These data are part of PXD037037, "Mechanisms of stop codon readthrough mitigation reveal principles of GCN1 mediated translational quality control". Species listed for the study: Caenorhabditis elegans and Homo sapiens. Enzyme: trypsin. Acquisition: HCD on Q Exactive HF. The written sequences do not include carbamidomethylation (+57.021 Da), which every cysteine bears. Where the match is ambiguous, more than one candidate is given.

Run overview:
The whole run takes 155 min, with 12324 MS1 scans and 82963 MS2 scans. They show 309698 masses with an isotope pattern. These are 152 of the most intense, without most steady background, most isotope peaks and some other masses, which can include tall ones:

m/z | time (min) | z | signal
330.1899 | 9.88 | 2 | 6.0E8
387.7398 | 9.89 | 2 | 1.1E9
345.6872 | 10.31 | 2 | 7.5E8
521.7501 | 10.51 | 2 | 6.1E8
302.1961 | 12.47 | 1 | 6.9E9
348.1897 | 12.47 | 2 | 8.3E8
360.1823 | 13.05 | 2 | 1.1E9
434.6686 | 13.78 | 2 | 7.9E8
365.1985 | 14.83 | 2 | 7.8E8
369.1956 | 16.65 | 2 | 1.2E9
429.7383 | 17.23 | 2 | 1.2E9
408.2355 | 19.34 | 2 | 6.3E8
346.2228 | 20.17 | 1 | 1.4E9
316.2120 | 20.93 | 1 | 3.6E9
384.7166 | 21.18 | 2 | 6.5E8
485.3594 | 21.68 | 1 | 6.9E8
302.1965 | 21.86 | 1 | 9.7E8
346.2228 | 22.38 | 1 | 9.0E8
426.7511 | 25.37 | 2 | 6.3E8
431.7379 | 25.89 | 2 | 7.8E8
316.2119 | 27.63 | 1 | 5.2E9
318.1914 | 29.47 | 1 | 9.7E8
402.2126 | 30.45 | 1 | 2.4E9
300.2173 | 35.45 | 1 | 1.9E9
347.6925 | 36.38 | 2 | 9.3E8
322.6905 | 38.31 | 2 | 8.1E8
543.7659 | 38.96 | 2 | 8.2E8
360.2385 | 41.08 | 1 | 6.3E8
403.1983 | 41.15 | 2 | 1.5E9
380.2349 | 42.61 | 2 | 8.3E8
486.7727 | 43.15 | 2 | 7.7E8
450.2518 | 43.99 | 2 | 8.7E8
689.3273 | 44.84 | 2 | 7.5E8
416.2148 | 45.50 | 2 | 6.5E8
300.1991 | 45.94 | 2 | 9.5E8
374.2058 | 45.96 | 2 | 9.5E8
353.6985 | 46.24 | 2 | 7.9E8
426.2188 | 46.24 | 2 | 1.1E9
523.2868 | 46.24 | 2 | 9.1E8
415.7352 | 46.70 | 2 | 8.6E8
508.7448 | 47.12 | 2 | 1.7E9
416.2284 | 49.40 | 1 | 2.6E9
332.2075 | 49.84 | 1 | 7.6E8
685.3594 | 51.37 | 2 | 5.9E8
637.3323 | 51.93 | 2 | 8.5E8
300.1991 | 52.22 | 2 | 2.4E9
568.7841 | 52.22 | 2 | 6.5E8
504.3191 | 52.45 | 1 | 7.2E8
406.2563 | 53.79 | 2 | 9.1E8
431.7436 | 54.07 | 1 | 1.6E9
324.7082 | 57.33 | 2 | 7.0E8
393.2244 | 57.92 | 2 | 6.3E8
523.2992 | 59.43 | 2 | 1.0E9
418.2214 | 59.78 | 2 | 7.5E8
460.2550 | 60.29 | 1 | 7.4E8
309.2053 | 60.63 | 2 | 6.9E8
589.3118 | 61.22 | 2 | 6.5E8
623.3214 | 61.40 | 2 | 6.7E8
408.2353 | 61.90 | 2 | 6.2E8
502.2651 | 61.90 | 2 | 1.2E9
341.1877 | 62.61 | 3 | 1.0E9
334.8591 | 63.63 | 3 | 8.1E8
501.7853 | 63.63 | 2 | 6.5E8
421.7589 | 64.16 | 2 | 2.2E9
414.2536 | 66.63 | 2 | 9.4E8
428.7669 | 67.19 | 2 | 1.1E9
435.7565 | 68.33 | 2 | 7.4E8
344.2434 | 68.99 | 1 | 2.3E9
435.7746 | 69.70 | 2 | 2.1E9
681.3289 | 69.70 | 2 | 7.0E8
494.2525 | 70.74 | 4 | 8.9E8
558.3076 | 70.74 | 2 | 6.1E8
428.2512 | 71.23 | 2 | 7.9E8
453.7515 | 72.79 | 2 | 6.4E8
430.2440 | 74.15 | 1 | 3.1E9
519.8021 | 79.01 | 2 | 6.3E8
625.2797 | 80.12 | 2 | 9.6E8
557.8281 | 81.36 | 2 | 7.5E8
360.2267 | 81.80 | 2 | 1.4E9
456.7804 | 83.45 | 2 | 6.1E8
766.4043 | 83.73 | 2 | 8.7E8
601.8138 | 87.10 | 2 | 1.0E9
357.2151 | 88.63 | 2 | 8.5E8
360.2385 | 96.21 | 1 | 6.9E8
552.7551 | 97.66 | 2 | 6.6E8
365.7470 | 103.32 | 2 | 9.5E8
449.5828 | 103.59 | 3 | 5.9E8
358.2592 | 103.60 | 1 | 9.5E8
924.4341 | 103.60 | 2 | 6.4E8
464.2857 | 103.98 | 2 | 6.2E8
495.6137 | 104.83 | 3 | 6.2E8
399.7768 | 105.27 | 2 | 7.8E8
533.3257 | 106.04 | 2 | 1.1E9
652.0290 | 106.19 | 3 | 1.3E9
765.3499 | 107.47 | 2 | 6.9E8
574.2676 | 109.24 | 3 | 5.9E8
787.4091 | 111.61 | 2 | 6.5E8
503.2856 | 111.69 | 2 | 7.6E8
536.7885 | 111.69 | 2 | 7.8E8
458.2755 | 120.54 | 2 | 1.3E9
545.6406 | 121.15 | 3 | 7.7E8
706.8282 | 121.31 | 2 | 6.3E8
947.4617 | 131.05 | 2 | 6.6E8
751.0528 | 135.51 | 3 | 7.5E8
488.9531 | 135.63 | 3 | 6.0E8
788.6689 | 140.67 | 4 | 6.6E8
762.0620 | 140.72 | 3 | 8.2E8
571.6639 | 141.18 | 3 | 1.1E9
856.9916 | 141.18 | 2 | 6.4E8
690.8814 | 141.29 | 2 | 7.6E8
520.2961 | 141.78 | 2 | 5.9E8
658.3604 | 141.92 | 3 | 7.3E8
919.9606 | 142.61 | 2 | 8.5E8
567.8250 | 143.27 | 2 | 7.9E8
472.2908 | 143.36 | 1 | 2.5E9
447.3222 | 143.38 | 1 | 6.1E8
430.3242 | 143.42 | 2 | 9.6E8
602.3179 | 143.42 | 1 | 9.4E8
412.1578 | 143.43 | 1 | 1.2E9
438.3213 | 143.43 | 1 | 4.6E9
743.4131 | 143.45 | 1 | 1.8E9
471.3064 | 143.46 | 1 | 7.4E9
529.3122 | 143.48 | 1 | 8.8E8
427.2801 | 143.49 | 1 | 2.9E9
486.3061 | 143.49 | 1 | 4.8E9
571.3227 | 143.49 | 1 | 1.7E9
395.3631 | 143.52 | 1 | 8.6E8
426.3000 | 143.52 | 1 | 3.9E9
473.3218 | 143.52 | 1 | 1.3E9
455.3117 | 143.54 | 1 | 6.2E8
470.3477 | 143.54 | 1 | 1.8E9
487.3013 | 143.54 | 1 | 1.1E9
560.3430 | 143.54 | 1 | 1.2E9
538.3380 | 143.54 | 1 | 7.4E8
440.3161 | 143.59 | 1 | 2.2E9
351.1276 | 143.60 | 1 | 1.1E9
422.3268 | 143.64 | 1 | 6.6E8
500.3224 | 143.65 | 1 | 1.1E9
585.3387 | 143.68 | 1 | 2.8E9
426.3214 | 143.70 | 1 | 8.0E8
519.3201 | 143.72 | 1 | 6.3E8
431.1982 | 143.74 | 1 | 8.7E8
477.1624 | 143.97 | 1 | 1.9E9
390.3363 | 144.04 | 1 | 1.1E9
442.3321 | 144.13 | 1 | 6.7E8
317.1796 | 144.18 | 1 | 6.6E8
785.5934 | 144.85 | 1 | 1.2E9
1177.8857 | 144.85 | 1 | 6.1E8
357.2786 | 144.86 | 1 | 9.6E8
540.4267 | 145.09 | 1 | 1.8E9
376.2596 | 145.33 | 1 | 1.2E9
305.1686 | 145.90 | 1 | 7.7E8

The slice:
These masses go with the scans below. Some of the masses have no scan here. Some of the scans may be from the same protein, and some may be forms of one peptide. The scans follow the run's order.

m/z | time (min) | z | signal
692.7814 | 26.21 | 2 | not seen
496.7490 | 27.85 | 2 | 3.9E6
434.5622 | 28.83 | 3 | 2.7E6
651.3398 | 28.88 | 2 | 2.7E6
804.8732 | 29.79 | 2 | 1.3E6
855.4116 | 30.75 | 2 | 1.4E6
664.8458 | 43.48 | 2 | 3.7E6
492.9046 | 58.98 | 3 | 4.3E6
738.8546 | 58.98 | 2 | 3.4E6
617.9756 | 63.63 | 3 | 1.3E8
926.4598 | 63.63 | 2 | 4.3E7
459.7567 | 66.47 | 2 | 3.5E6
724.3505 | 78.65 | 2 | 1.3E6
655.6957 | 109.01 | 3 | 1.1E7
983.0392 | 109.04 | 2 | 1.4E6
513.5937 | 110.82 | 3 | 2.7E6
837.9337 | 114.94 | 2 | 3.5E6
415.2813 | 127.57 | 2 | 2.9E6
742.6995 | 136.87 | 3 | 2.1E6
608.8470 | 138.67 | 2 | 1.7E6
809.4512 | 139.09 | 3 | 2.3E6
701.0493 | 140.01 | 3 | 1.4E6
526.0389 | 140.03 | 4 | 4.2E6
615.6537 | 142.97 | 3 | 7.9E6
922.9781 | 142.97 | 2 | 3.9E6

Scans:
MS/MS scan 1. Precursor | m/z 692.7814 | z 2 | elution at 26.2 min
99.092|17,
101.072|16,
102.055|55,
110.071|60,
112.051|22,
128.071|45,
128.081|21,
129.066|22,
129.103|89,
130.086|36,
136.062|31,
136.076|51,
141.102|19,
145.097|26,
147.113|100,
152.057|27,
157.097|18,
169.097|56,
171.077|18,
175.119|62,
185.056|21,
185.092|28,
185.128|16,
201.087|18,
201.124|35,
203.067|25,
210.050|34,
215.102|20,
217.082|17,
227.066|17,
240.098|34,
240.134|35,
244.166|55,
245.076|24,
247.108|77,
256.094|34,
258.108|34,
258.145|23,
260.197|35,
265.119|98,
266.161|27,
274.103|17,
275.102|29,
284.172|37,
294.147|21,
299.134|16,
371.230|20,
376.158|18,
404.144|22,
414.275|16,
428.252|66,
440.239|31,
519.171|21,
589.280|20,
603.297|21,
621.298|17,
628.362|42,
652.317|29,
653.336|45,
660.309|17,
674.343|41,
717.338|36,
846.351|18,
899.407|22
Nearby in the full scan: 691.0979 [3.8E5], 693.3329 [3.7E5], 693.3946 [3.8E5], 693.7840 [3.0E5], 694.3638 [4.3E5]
Candidate peptides:
#1 EYEDMGASAM[Oxidation]HK, 90%
Protein: Actin (arp-1, Q9NA98)
Matched peaks:
y1: 147.113
y2: 284.172
y5: 589.280
y6: 660.309
y7: 717.338
y1-18: 129.103
y1-17: 130.086
y2-18: 266.161
y7-64: 653.336
y9-64: 899.407
b2-18: 275.102
b3-18: 404.144
b4-18: 519.171
a1: 102.055
a2: 265.119
immonium H: 110.071
immonium Y: 136.076

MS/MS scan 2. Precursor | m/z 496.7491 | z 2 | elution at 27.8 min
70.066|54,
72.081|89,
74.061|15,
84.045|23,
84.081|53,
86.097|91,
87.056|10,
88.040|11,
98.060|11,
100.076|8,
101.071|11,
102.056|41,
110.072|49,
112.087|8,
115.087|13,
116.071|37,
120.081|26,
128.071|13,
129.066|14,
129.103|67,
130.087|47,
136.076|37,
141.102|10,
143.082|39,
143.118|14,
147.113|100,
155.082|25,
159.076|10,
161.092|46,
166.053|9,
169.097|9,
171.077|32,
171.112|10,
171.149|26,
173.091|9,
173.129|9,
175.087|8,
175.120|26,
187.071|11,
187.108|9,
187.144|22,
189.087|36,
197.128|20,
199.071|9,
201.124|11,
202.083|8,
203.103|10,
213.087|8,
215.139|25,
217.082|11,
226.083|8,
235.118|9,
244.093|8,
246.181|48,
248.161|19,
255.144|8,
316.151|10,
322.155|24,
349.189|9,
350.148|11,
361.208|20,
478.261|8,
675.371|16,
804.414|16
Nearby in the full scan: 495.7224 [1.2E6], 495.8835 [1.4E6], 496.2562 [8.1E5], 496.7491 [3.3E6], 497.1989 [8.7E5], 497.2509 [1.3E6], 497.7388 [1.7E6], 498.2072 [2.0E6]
Candidate peptides:
#1 STENSIDVK, 99%
Protein: Golgi SNAP receptor complex member 1 (gos-28, Q95ZW1)
Matched peaks:
y1: 147.113
y2: 246.181
y3: 361.208
y6: 675.371
y7: 804.414
b2: 189.087
y1-18: 129.103
y1-17: 130.087
b2-18: 171.077
a2: 161.092
int SID: 316.151
immonium V: 72.081
immonium T: 74.061
immonium E-18: 84.045
immonium K-17: 84.081
immonium L/I: 86.097
immonium N: 87.056
immonium D: 88.040
immonium E: 102.056

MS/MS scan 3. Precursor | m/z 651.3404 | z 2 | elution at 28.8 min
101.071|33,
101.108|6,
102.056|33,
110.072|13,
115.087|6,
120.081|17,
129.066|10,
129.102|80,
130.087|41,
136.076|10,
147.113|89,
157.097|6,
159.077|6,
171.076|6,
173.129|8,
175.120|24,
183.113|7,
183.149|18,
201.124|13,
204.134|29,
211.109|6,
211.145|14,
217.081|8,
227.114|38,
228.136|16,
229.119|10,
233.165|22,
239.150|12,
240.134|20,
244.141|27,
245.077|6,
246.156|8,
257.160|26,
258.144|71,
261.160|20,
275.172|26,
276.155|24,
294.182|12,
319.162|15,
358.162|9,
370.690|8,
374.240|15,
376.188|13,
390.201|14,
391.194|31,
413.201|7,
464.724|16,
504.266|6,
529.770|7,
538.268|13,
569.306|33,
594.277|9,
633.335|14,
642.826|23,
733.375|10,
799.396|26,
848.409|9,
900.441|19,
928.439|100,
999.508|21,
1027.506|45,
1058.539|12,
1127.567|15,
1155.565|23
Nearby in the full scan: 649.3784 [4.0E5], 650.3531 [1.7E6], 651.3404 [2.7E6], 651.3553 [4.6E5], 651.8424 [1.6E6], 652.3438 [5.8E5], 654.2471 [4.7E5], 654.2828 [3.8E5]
Candidate peptides:
#1 SRPIDTEEVQK, 99%
Protein: Platelet-derived growth factor (PDGF) family profile domain-containing protein (pvf-1, Q9N413)
Matched peaks:
y1: 147.113
y2: 275.172
y3: 374.240
y6: 733.375
y9: 1058.539
y9^2: 529.770
b2: 244.141
b5: 569.306
b7: 799.396
b8: 928.439
b8^2: 464.724
b9: 1027.506
b10: 1155.565
y1-18: 129.102
y1-17: 130.087
y2-18: 257.160
y2-17: 258.144
b2-17: 227.114
b7-18^2: 391.194
a8: 900.441
a9: 999.508
a10: 1127.567
parent-17^2: 642.826
int PI-28: 183.149
int ID-28: 201.124
int PI: 211.145
int DT: 217.081
int VQ: 228.136
int ID: 229.119
int EEV: 358.162
immonium Q: 101.071
immonium K: 101.108
immonium E: 102.056

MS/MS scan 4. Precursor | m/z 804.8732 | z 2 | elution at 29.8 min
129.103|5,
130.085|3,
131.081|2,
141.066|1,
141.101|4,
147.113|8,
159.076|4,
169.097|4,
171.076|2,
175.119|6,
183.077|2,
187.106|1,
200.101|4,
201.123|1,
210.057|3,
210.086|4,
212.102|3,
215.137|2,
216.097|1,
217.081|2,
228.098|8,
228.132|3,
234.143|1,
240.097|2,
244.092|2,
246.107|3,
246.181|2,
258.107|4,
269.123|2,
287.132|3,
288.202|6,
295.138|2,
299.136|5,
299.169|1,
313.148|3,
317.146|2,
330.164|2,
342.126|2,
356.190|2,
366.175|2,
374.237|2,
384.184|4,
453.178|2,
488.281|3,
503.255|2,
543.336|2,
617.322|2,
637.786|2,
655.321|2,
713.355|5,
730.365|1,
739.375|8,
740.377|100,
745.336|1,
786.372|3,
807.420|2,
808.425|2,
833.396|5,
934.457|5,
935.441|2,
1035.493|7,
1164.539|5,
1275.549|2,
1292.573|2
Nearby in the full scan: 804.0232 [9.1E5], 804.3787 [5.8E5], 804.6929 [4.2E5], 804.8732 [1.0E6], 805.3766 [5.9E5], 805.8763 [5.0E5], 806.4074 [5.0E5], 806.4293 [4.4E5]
Candidate peptides:
#1 ASSAQETTSEENNLK, 99%
Protein: Ectopic P granules protein 2 (epg-2, Q95XR4)
Matched peaks:
y1: 147.113
y3: 374.237
y4: 488.281
y5: 617.322
y7: 833.396
y8: 934.457
y9: 1035.493
y10: 1164.539
b2: 159.076
b3: 246.107
b4: 317.146
y1-18: 129.103
y1-17: 130.085
y11-17: 1275.549
y11-18^2: 637.786
b2-18: 141.066
b3-18: 228.098
b4-18: 299.136
a2: 131.081
int SAQ-18: 269.123
int SAQ: 287.132

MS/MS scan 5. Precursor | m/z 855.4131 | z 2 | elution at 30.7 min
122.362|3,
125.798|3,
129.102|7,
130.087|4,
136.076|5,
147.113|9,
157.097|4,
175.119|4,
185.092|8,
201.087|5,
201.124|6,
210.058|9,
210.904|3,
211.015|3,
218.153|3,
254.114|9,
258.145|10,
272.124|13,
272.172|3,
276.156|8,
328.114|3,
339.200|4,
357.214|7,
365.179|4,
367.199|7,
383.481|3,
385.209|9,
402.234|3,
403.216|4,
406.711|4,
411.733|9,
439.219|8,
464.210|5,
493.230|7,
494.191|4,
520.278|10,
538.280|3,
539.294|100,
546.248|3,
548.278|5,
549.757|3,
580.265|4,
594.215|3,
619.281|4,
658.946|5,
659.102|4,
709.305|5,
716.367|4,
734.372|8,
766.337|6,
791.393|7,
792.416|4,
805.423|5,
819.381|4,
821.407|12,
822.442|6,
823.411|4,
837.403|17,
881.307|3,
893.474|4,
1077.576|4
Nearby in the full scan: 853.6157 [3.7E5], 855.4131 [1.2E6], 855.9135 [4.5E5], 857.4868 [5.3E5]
Candidate peptides: unidentified

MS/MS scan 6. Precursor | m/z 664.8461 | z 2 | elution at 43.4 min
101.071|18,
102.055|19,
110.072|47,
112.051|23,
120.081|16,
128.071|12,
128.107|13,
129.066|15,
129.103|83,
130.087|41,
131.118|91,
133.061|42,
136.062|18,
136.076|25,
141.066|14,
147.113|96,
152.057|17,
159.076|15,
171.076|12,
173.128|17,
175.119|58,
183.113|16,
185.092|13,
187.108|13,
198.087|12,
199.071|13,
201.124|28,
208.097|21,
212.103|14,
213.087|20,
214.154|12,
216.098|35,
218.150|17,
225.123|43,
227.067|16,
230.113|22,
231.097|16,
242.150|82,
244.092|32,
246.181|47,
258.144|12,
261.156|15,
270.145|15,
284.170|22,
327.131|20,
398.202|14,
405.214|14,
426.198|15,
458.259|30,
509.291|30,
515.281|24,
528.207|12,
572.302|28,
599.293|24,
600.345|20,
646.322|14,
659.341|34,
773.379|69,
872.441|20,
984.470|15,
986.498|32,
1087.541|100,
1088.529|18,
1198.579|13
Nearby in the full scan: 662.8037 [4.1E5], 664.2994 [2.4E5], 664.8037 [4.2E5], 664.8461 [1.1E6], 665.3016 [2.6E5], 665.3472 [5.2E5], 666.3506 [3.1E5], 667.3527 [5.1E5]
Candidate peptides:
#1 IQTNVNSGGPDVK, 99%
Protein: Nidogen (nid-1, Q93791)
Matched peaks:
y1: 147.113
y2: 246.181
y4: 458.259
y5: 515.281
y6: 572.302
y7: 659.341
y8: 773.379
y9: 872.441
y10: 986.498
y11: 1087.541
b2: 242.150
y1-18: 129.103
y1-17: 130.087
y12-17: 1198.579
y12-18^2: 599.293
b2-17: 225.123
a2: 214.154
int GGP: 212.103
int GGPD: 327.131
immonium Q: 101.071

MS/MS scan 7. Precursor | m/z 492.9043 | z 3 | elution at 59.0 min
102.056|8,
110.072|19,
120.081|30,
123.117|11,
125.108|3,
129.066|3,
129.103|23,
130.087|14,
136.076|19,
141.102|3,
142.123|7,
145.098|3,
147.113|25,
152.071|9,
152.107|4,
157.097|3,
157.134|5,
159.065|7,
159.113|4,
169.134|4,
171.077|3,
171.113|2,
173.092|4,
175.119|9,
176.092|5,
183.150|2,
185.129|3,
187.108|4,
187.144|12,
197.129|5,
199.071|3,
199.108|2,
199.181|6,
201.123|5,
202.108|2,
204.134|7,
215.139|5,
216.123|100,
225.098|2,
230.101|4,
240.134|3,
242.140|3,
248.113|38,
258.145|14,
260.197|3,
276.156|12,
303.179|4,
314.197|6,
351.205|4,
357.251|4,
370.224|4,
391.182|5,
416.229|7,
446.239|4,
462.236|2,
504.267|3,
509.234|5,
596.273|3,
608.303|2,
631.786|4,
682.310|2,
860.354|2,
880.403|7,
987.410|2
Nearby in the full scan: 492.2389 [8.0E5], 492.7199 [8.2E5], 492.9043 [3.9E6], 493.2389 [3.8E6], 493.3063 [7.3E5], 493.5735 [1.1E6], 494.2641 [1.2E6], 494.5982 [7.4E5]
Candidate peptides:
#1 LTASSHGGFDIDEK, 99%
Protein: Golgi SNAP receptor complex member 1 (gos-28, Q95ZW1)
Matched peaks:
y1: 147.113
y2: 276.156
y3: 391.182
y4: 504.267
y8: 880.403
y9^2: 509.234
y11^2: 596.273
y12^2: 631.786
y13^2: 682.310
b2: 215.139
y1-18: 129.103
y1-17: 130.087
y2-18: 258.145
b2-18: 197.129
a2: 187.144
immonium E: 102.056
immonium H: 110.072
immonium F: 120.081

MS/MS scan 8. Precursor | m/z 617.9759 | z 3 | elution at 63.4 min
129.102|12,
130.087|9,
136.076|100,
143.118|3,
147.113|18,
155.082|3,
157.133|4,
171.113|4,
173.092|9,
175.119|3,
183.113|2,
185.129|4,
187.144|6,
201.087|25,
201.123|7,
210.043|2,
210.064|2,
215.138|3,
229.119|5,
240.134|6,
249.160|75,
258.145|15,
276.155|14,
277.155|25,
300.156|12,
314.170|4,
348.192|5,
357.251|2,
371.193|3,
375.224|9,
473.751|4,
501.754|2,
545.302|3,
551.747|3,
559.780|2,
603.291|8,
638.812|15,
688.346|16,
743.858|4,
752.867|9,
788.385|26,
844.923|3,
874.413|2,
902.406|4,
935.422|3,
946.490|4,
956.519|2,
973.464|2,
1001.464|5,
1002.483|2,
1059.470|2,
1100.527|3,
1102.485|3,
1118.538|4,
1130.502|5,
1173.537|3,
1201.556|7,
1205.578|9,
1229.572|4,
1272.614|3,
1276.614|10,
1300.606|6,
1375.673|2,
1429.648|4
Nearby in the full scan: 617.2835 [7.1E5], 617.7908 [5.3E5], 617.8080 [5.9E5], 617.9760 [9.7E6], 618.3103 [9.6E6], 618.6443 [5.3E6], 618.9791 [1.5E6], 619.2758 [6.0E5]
Candidate peptides:
#1 YLAEVASGDDRNSVVEK, 99%
Protein: 14-3-3-like protein 2 (ftt-2, Q20655)
Matched peaks:
y1: 147.113
y2: 276.155
y3: 375.224
y8: 946.490
y8^2: 473.751
y10: 1118.538
y10^2: 559.780
y11: 1205.578
y11^2: 603.291
y12: 1276.614
y12^2: 638.812
y13: 1375.673
y13^2: 688.346
y14^2: 752.867
y15^2: 788.385
y16^2: 844.923
b2: 277.155
b3: 348.192
y1-18: 129.102
y1-17: 130.087
y2-18: 258.145
y10-18: 1100.527
y14-18^2: 743.858
a2: 249.160
int VA-28: 143.118
int LA-28: 157.133
int VA: 171.113
int AE-28: 173.092
int LA: 185.129
int AE: 201.087
int EV-28: 201.123
int EV: 229.119
int AEV: 300.156
int LAE: 314.170
int AEVA: 371.193
immonium Y: 136.076

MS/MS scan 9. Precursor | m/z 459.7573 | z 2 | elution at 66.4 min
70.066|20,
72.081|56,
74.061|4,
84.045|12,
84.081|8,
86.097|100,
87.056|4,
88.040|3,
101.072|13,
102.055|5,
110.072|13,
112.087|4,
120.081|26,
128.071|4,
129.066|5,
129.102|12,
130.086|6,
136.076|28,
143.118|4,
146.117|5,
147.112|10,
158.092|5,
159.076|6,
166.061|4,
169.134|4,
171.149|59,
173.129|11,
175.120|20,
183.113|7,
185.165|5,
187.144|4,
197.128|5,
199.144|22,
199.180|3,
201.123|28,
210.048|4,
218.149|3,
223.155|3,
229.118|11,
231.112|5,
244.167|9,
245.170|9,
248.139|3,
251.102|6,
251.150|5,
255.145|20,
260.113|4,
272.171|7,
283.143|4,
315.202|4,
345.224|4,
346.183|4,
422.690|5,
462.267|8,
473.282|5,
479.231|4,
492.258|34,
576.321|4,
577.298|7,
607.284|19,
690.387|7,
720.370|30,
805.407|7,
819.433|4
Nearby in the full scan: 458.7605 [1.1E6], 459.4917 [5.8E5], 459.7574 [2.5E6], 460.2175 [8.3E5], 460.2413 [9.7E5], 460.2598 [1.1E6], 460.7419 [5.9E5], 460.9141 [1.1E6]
Candidate peptides:
#1 VVLDGYPR, 99%
Protein: Probable adenylate kinase isoenzyme ZK673.2 (ZK673.2, Q09629)
Matched peaks:
y1: 175.120
y2: 272.171
y4: 492.258
y5: 607.284
y6: 720.370
y7: 819.433
b2: 199.144
y1-17: 158.092
y2-17: 255.145
a2: 171.149
int LD-28: 201.123
int LD: 229.118
immonium P: 70.066
immonium V: 72.081
immonium L/I: 86.097
immonium D: 88.040
immonium R-17: 112.087
immonium Y: 136.076

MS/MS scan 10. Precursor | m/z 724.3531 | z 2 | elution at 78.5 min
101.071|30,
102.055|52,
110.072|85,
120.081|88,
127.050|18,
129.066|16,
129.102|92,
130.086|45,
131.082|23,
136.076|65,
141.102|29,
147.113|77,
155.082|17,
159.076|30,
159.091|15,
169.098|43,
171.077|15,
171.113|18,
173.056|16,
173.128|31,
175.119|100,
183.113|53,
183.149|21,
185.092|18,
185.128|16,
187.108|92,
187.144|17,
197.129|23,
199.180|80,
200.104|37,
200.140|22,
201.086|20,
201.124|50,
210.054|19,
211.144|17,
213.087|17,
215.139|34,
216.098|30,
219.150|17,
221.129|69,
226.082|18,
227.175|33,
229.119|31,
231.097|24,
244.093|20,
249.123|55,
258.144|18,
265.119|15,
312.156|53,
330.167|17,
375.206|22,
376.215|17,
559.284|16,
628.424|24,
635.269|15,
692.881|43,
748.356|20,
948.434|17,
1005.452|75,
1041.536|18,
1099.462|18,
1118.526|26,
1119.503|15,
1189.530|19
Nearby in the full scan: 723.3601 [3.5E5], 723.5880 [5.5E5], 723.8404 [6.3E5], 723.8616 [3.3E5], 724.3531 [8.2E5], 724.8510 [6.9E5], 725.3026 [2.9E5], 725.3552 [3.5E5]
Candidate peptides:
#1 VTELGAELSN[Deamidated]EER, 90%
Protein: 14-3-3-like protein 2 (ftt-2, Q20655)
Matched peaks:
y1: 175.119
y5: 635.269
y6: 748.356
y8: 948.434
y9: 1005.452
y10: 1118.526
b2: 201.124
b3: 330.167
b2-18: 183.113
b3-18: 312.156
a2: 173.128
immonium E: 102.055

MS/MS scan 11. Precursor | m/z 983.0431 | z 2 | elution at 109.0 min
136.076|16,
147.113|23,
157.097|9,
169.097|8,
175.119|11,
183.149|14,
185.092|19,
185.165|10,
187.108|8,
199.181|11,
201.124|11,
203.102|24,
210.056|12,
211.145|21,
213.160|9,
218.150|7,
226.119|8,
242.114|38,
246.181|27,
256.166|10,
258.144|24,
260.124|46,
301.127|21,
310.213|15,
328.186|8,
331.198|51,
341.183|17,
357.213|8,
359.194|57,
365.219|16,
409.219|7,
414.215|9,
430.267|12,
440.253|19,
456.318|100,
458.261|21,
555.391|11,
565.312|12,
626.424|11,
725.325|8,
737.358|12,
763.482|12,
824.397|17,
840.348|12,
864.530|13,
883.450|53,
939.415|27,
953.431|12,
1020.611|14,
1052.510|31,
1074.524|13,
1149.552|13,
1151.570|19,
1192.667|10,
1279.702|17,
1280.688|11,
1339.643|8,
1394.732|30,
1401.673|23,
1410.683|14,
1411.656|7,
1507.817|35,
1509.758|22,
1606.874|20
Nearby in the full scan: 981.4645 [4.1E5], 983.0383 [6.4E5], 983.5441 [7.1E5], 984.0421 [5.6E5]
Candidate peptides:
#1 TTGVVLDSGDGVTHAVPIVK, 99%
Protein: Actin (arp-1, Q9NA98)
Matched peaks:
y1: 147.113
y2: 246.181
y4: 456.318
y5: 555.391
y6: 626.424
y7: 763.482
y8: 864.530
y10: 1020.611
y12: 1192.667
y13: 1279.702
y14: 1394.732
y15: 1507.817
y16: 1606.874
b2: 203.102
b3: 260.124
b4: 359.194
b5: 458.261
b14: 1339.643
b15: 1410.683
b16: 1509.758
b2-18: 185.092
b3-18: 242.114
b4-18: 341.183
b5-18: 440.253
a4: 331.198
a5: 430.267
int GV: 157.097
int PI-28: 183.149
int VL-28: 185.165
int VT: 201.124
int PI: 211.145
int VL: 213.160
int GVV: 256.166
int TGV: 258.144
int VPI: 310.213
int VLD: 328.186
int TGVV: 357.213
int VTHA: 409.219

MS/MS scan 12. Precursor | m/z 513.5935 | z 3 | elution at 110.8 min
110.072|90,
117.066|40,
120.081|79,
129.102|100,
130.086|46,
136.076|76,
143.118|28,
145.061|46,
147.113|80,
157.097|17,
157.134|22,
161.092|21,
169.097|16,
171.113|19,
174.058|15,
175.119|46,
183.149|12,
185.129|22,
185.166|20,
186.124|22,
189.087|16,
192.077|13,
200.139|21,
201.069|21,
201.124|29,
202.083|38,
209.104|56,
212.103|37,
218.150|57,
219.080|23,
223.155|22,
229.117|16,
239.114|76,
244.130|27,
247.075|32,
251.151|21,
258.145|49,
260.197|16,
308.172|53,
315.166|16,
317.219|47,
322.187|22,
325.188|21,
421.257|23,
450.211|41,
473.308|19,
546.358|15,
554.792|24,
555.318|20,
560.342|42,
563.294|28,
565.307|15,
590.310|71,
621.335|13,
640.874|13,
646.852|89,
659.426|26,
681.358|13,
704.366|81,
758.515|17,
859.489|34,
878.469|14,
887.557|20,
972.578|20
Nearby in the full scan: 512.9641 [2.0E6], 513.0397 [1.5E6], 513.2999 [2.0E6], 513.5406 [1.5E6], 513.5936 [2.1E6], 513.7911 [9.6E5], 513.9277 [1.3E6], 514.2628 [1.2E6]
Candidate peptides:
#1 MDLAGRDVTEYLR, 99%
Protein: Actin (arp-1, Q9NA98)
Matched peaks:
y1: 175.119
y5: 681.358
y9^2: 554.792
y10^2: 590.310
y11^2: 646.852
y12^2: 704.366
b2: 247.075
a2: 219.080
immonium Y: 136.076

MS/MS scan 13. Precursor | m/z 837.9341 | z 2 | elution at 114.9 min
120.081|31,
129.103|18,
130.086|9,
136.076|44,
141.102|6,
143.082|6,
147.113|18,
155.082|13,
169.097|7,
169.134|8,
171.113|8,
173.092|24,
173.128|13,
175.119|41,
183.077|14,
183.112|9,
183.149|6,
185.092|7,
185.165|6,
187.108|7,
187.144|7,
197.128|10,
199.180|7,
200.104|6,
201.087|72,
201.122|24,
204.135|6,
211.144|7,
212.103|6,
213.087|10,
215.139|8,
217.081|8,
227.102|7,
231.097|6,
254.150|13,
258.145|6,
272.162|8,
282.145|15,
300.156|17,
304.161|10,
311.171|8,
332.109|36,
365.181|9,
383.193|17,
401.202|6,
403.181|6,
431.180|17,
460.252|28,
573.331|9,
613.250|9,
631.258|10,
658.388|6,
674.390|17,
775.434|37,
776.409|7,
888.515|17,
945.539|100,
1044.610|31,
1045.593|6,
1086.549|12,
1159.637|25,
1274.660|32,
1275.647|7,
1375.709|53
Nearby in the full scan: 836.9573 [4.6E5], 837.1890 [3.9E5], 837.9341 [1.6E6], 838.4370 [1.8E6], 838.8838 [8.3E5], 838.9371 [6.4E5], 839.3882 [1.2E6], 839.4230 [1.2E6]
Candidate peptides:
#1 EAVTDDVGLTTIGVER, 99%
Protein: Thioredoxin reductase 1 (trxr-1, Q17745)
Matched peaks:
y1: 175.119
y2: 304.161
y4: 460.252
y5: 573.331
y6: 674.390
y7: 775.434
y8: 888.515
y9: 945.539
y10: 1044.610
y11: 1159.637
y12: 1274.660
y13: 1375.709
b2: 201.087
b3: 300.156
b4: 401.202
b6: 631.258
b2-18: 183.077
b3-18: 282.145
b4-18: 383.193
b6-18: 613.250
a2: 173.092
a3: 272.162
int AV: 171.113
int VT-28: 173.128
int VT-18: 183.112
int LT-28: 187.144
int LT-18: 197.128
int VT: 201.122
int LT: 215.139
int TD: 217.081
int TDD: 332.109
int VTDD: 431.180

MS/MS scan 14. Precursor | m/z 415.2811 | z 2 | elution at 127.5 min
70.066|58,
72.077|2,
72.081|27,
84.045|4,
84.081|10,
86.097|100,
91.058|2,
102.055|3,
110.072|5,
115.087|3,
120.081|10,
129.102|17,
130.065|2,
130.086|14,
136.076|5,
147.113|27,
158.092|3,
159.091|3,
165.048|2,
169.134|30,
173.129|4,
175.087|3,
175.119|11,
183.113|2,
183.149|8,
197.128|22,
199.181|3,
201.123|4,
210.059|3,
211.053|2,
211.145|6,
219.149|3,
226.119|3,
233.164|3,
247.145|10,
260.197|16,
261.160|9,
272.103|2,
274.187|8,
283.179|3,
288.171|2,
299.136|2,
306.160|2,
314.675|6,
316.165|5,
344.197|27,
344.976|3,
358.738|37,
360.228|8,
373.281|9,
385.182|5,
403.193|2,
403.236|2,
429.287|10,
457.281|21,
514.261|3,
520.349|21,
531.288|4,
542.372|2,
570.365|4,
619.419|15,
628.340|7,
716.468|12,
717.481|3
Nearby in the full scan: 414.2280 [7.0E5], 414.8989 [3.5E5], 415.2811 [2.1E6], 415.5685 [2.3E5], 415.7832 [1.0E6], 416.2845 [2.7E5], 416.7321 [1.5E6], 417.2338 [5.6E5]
Candidate peptides:
#1 LPVFLIK, 99%
Protein: Heat shock transcription factor hsf-1 (hsf-1, G5EFT5)
Matched peaks:
y1: 147.113
y2: 260.197
y3: 373.281
y4: 520.349
y5: 619.419
y6: 716.468
y6^2: 358.738
b2: 211.145
b4: 457.281
b5: 570.365
y1-18: 129.102
y1-17: 130.086
a2: 183.149
a4: 429.287
a5: 542.372
int PV-28: 169.134
int PV: 197.128
int VF-28: 219.149
int FL-28: 233.164
int VF: 247.145
int FL: 261.160
int PVF: 344.197
int VFL: 360.228
immonium P: 70.066
immonium V: 72.081
immonium K-17: 84.081
immonium L/I: 86.097
immonium F: 120.081

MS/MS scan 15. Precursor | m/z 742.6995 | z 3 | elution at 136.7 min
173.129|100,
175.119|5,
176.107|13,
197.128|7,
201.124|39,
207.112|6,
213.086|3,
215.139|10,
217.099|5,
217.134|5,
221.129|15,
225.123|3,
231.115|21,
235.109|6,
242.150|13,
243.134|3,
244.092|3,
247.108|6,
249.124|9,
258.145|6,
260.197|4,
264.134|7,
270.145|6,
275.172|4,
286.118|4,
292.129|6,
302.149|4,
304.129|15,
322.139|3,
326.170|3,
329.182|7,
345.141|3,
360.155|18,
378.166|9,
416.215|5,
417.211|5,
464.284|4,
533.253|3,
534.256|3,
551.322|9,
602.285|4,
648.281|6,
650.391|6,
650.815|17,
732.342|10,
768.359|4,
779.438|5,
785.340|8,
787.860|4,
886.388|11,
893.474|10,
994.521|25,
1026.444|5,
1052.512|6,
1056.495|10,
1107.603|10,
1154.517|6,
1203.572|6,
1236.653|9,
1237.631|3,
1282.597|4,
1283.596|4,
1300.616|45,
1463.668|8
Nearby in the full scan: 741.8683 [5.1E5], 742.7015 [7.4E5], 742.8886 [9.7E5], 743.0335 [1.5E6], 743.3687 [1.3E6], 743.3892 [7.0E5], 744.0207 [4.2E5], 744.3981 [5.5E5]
Candidate peptides:
#1 TVFSSLQYPFGLTHDEEQK, 99%
Protein: Nidogen (nid-1, Q93791)
Matched peaks:
y2: 275.172
y4: 533.253
y5: 648.281
y6: 785.340
y7: 886.388
y9: 1056.495
y10: 1203.572
y10^2: 602.285
y11: 1300.616
y11^2: 650.815
y12: 1463.668
y12^2: 732.342
b2: 201.124
y2-17: 258.145
y11-18: 1282.597
y11-17: 1283.596
y13-17^2: 787.860
b4-18: 417.211
a2: 173.129
int LT-18: 197.128
int FS-28: 207.112
int LT: 215.139
int FS-18: 217.099
int FS: 235.109
int LQ: 242.150
int QY-28: 264.134
int QY: 292.129
int PFG: 302.149
int FSS-18: 304.129
int FSS: 322.139
int SLQ: 329.182
int SSLQ: 416.215

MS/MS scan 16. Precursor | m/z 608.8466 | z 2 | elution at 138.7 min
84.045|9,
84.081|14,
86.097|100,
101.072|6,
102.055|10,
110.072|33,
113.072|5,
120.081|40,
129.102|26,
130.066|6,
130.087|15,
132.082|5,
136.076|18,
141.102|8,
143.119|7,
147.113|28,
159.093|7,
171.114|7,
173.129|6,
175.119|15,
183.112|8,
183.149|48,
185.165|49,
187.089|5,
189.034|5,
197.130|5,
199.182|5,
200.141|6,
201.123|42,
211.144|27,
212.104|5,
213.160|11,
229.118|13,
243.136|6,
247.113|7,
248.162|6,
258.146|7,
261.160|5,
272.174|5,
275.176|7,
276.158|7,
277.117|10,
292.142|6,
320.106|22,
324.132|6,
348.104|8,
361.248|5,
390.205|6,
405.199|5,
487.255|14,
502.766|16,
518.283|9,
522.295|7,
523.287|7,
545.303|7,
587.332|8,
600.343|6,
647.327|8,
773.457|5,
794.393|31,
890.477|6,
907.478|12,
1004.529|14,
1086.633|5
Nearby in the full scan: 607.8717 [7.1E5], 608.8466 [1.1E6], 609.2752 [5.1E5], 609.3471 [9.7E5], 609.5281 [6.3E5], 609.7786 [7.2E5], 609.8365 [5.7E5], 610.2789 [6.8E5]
Candidate peptides:
#1 VIPLFEIEEK, 99%
Protein: TPR_REGION domain-containing protein (ttc-37, Q9BKR2)
Matched peaks:
y1: 147.113
y2: 276.158
y3: 405.199
y4: 518.283
y5: 647.327
y6: 794.393
y7: 907.478
y8: 1004.529
y8^2: 502.766
b2: 213.160
y1-18: 129.102
y1-17: 130.087
y2-18: 258.146
a2: 185.165
int IP-28: 183.149
int IP: 211.144
int EI: 243.136
int LF: 261.160
int FE: 277.117
int LFE: 390.205
int PLFE: 487.255
int PLFEI: 600.343
immonium E-18: 84.045
immonium K-17: 84.081
immonium L/I: 86.097
immonium E: 102.055
immonium F: 120.081

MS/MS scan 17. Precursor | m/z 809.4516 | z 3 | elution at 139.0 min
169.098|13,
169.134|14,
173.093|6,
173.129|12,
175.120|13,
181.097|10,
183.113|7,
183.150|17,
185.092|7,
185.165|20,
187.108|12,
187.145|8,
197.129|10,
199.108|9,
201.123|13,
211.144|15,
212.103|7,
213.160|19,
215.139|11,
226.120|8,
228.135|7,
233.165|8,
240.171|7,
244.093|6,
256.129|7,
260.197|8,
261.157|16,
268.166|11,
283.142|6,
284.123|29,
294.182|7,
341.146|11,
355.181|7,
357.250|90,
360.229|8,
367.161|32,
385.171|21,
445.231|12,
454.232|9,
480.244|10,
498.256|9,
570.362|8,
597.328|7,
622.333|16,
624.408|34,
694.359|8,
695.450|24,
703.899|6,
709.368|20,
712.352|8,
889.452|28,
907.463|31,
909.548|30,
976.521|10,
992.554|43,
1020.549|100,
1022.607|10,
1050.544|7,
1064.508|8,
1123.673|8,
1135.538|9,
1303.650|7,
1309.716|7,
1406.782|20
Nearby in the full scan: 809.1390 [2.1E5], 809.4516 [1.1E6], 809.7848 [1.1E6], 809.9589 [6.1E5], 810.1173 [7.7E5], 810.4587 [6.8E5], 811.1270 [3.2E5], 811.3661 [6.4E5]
Candidate peptides:
#1 RPAPAESPTLPGETLVDAPGIPLK, 99%
Protein: Thioredoxin reductase 1 (trxr-1, Q17745)
Matched peaks:
y2: 260.197
y3: 357.250
y6: 624.408
y7: 695.450
y9: 909.548
y10: 1022.607
y11: 1123.673
y13: 1309.716
y14: 1406.782
y14^2: 703.899
b6: 622.333
b7: 709.368
b7^2: 355.181
b9: 907.463
b9^2: 454.232
b10: 1020.549
b13: 1303.650
b9-18: 889.452
b9-18^2: 445.231
b14-17^2: 694.359
a10: 992.554
int PA: 169.098
int PT-18: 181.097
int LP-28: 183.150
int SP: 185.092
int LV-28: 185.165
int TL-28: 187.145
int TL-18: 197.129
int PT: 199.108
int LP: 211.144
int LV: 213.160
int TL: 215.139
int APG: 226.120
int LPG: 268.166
int PGE: 284.123
int DAPG: 341.146
int PAES: 385.171
int PGETL: 498.256
int PGETLV: 597.328

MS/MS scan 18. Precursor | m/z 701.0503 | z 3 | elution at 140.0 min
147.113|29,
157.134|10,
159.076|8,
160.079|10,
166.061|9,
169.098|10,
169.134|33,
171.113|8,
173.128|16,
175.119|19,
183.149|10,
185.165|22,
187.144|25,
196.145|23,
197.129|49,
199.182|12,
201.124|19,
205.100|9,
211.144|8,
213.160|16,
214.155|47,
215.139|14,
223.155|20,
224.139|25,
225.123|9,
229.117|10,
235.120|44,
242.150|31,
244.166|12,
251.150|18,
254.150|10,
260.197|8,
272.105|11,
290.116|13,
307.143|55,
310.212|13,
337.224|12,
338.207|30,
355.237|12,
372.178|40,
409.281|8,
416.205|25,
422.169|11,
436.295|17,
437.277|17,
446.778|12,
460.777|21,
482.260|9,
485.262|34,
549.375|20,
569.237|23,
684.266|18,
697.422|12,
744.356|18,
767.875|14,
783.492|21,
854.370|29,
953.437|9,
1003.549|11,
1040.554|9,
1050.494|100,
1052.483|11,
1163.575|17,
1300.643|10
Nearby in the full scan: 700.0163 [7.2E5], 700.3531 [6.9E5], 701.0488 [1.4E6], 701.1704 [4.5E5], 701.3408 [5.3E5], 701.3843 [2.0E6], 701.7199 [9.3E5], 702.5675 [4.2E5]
Candidate peptides:
#1 QLIVIPHHIPVGIDFDCK, 99%
Protein: Nidogen (nid-1, Q93791)
Matched peaks:
y1: 147.113
y2: 307.143
y3: 422.169
y4: 569.237
y5: 684.266
y7: 854.370
y8: 953.437
y9: 1050.494
y10: 1163.575
y11: 1300.643
y13^2: 767.875
b2: 242.150
b3: 355.237
y2-17: 290.116
b2-18: 224.139
b2-17: 225.123
b3-18: 337.224
b3-17: 338.207
b4-18: 436.295
b4-17: 437.277
b5-18: 549.375
b7-18: 783.492
b8-18^2: 460.777
a2: 214.155
int PV-28: 169.134
int GI: 171.113
int IP-28: 183.149
int IV-28: 185.165
int PV: 197.129
int ID-28: 201.124
int IP: 211.144
int IV: 213.160
int HI-28: 223.155
int ID: 229.117
int PH: 235.120
int HI: 251.150
int PVG: 254.150
int VIP: 310.212
int PHH: 372.178
int PVGID: 482.260
int IPHH: 485.262

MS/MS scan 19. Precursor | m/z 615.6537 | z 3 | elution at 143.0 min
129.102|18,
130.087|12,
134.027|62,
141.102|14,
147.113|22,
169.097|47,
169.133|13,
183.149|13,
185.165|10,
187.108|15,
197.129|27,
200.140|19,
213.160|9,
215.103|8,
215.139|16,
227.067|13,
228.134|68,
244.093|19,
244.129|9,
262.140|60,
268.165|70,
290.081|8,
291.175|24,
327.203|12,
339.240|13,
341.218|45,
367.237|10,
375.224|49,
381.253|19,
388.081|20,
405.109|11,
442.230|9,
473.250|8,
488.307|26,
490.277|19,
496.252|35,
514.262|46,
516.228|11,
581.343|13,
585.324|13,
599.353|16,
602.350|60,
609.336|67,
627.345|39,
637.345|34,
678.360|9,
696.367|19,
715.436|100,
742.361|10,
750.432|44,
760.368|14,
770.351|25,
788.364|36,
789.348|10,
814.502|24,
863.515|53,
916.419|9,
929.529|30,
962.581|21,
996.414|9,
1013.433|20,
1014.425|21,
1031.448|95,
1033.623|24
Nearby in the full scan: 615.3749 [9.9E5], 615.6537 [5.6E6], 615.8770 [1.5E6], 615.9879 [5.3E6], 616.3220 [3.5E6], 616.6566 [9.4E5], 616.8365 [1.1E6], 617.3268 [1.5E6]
Candidate peptides:
#1 ELRDICQ[Deamidated]DVLNLLDK, 99%
Protein: 14-3-3-like protein 2 (ftt-2, Q20655)
Matched peaks:
y1: 147.113
y2: 262.140
y3: 375.224
y4: 488.307
y5: 602.350
y6: 715.436
y7: 814.502
y8: 929.529
b4: 514.262
b5: 627.345
b7: 916.419
b8: 1031.448
b8^2: 516.228
y1-18: 129.102
y1-17: 130.087
y2-18: 244.129
y5-17: 585.324
b4-18: 496.252
b5-18: 609.336
b6-17: 770.351
b8-18: 1013.433
b8-17: 1014.425
a2: 215.139
a5: 599.353
int VL-28: 185.165
int DV-28: 187.108
int LN-28: 200.140
int VL: 213.160
int DV: 215.103
int LN: 228.134
int CQ[Deamidated]: 290.081
int VLN: 327.203
int LNL: 341.218
int CQ[Deamidated]D: 405.109
int DVLN: 442.230

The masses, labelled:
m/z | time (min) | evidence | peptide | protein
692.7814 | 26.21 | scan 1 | EYEDMGASAM[Oxidation]HK | arp-1
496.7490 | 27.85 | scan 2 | STENSIDVK | gos-28
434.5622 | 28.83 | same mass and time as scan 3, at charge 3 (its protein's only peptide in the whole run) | SRPIDTEEVQK | pvf-1 (rests on one peptide)
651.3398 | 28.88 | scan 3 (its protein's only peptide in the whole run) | SRPIDTEEVQK | pvf-1 (rests on one peptide)
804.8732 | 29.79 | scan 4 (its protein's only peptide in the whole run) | ASSAQETTSEENNLK | epg-2 (rests on one peptide)
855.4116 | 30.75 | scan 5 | unassigned | -
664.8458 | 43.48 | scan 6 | IQTNVNSGGPDVK | nid-1
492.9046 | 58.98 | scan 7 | LTASSHGGFDIDEK | gos-28
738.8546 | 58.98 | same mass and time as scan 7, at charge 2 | LTASSHGGFDIDEK | gos-28
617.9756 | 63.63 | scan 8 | YLAEVASGDDRNSVVEK | ftt-2
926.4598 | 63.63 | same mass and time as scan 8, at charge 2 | YLAEVASGDDRNSVVEK | ftt-2
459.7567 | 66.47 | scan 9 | VVLDGYPR | ZK673.2
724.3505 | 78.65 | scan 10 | VTELGAELSN[Deamidated]EER | ftt-2
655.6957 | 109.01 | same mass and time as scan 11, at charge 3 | TTGVVLDSGDGVTHAVPIVK | arp-1
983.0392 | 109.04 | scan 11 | TTGVVLDSGDGVTHAVPIVK | arp-1
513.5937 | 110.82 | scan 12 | MDLAGRDVTEYLR | arp-1
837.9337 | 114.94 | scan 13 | EAVTDDVGLTTIGVER | trxr-1
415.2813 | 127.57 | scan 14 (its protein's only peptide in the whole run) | LPVFLIK | hsf-1 (rests on one peptide)
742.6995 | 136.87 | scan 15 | TVFSSLQYPFGLTHDEEQK | nid-1
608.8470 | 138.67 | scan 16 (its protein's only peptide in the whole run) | VIPLFEIEEK | ttc-37 (rests on one peptide)
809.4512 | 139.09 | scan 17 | RPAPAESPTLPGETLVDAPGIPLK | trxr-1
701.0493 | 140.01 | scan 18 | QLIVIPHHIPVGIDFDCK | nid-1
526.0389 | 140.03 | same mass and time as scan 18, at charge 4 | QLIVIPHHIPVGIDFDCK | nid-1
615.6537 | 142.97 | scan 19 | ELRDICQ[Deamidated]DVLNLLDK | ftt-2
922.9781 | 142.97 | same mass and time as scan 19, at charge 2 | ELRDICQ[Deamidated]DVLNLLDK | ftt-2

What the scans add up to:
- Scans 1, 11 and 12: 3 peptides of Actin (arp-1, Q9NA98). These scans cover residues 152-171, 182-194 and 360-371 of its 374 residues.
- Scans 2 and 7: 2 peptides of Golgi SNAP receptor complex member 1 (gos-28, Q95ZW1). These scans cover residues 14-22 and 29-42 of its 234 residues.
- Scans 6, 15 and 18: 3 peptides of Nidogen (nid-1, Q93791). These scans cover residues 197-209, 1310-1327 and 1484-1502 of its 1584 residues.
- Scans 8, 10 and 19: 3 peptides of 14-3-3-like protein 2 (ftt-2, Q20655). These scans cover residues 31-43, 91-105 and 130-146 of its 248 residues.
- Scans 13 and 17: 2 peptides of Thioredoxin reductase 1 (trxr-1, Q17745). These scans cover residues 46-69 and 461-476 of its 667 residues.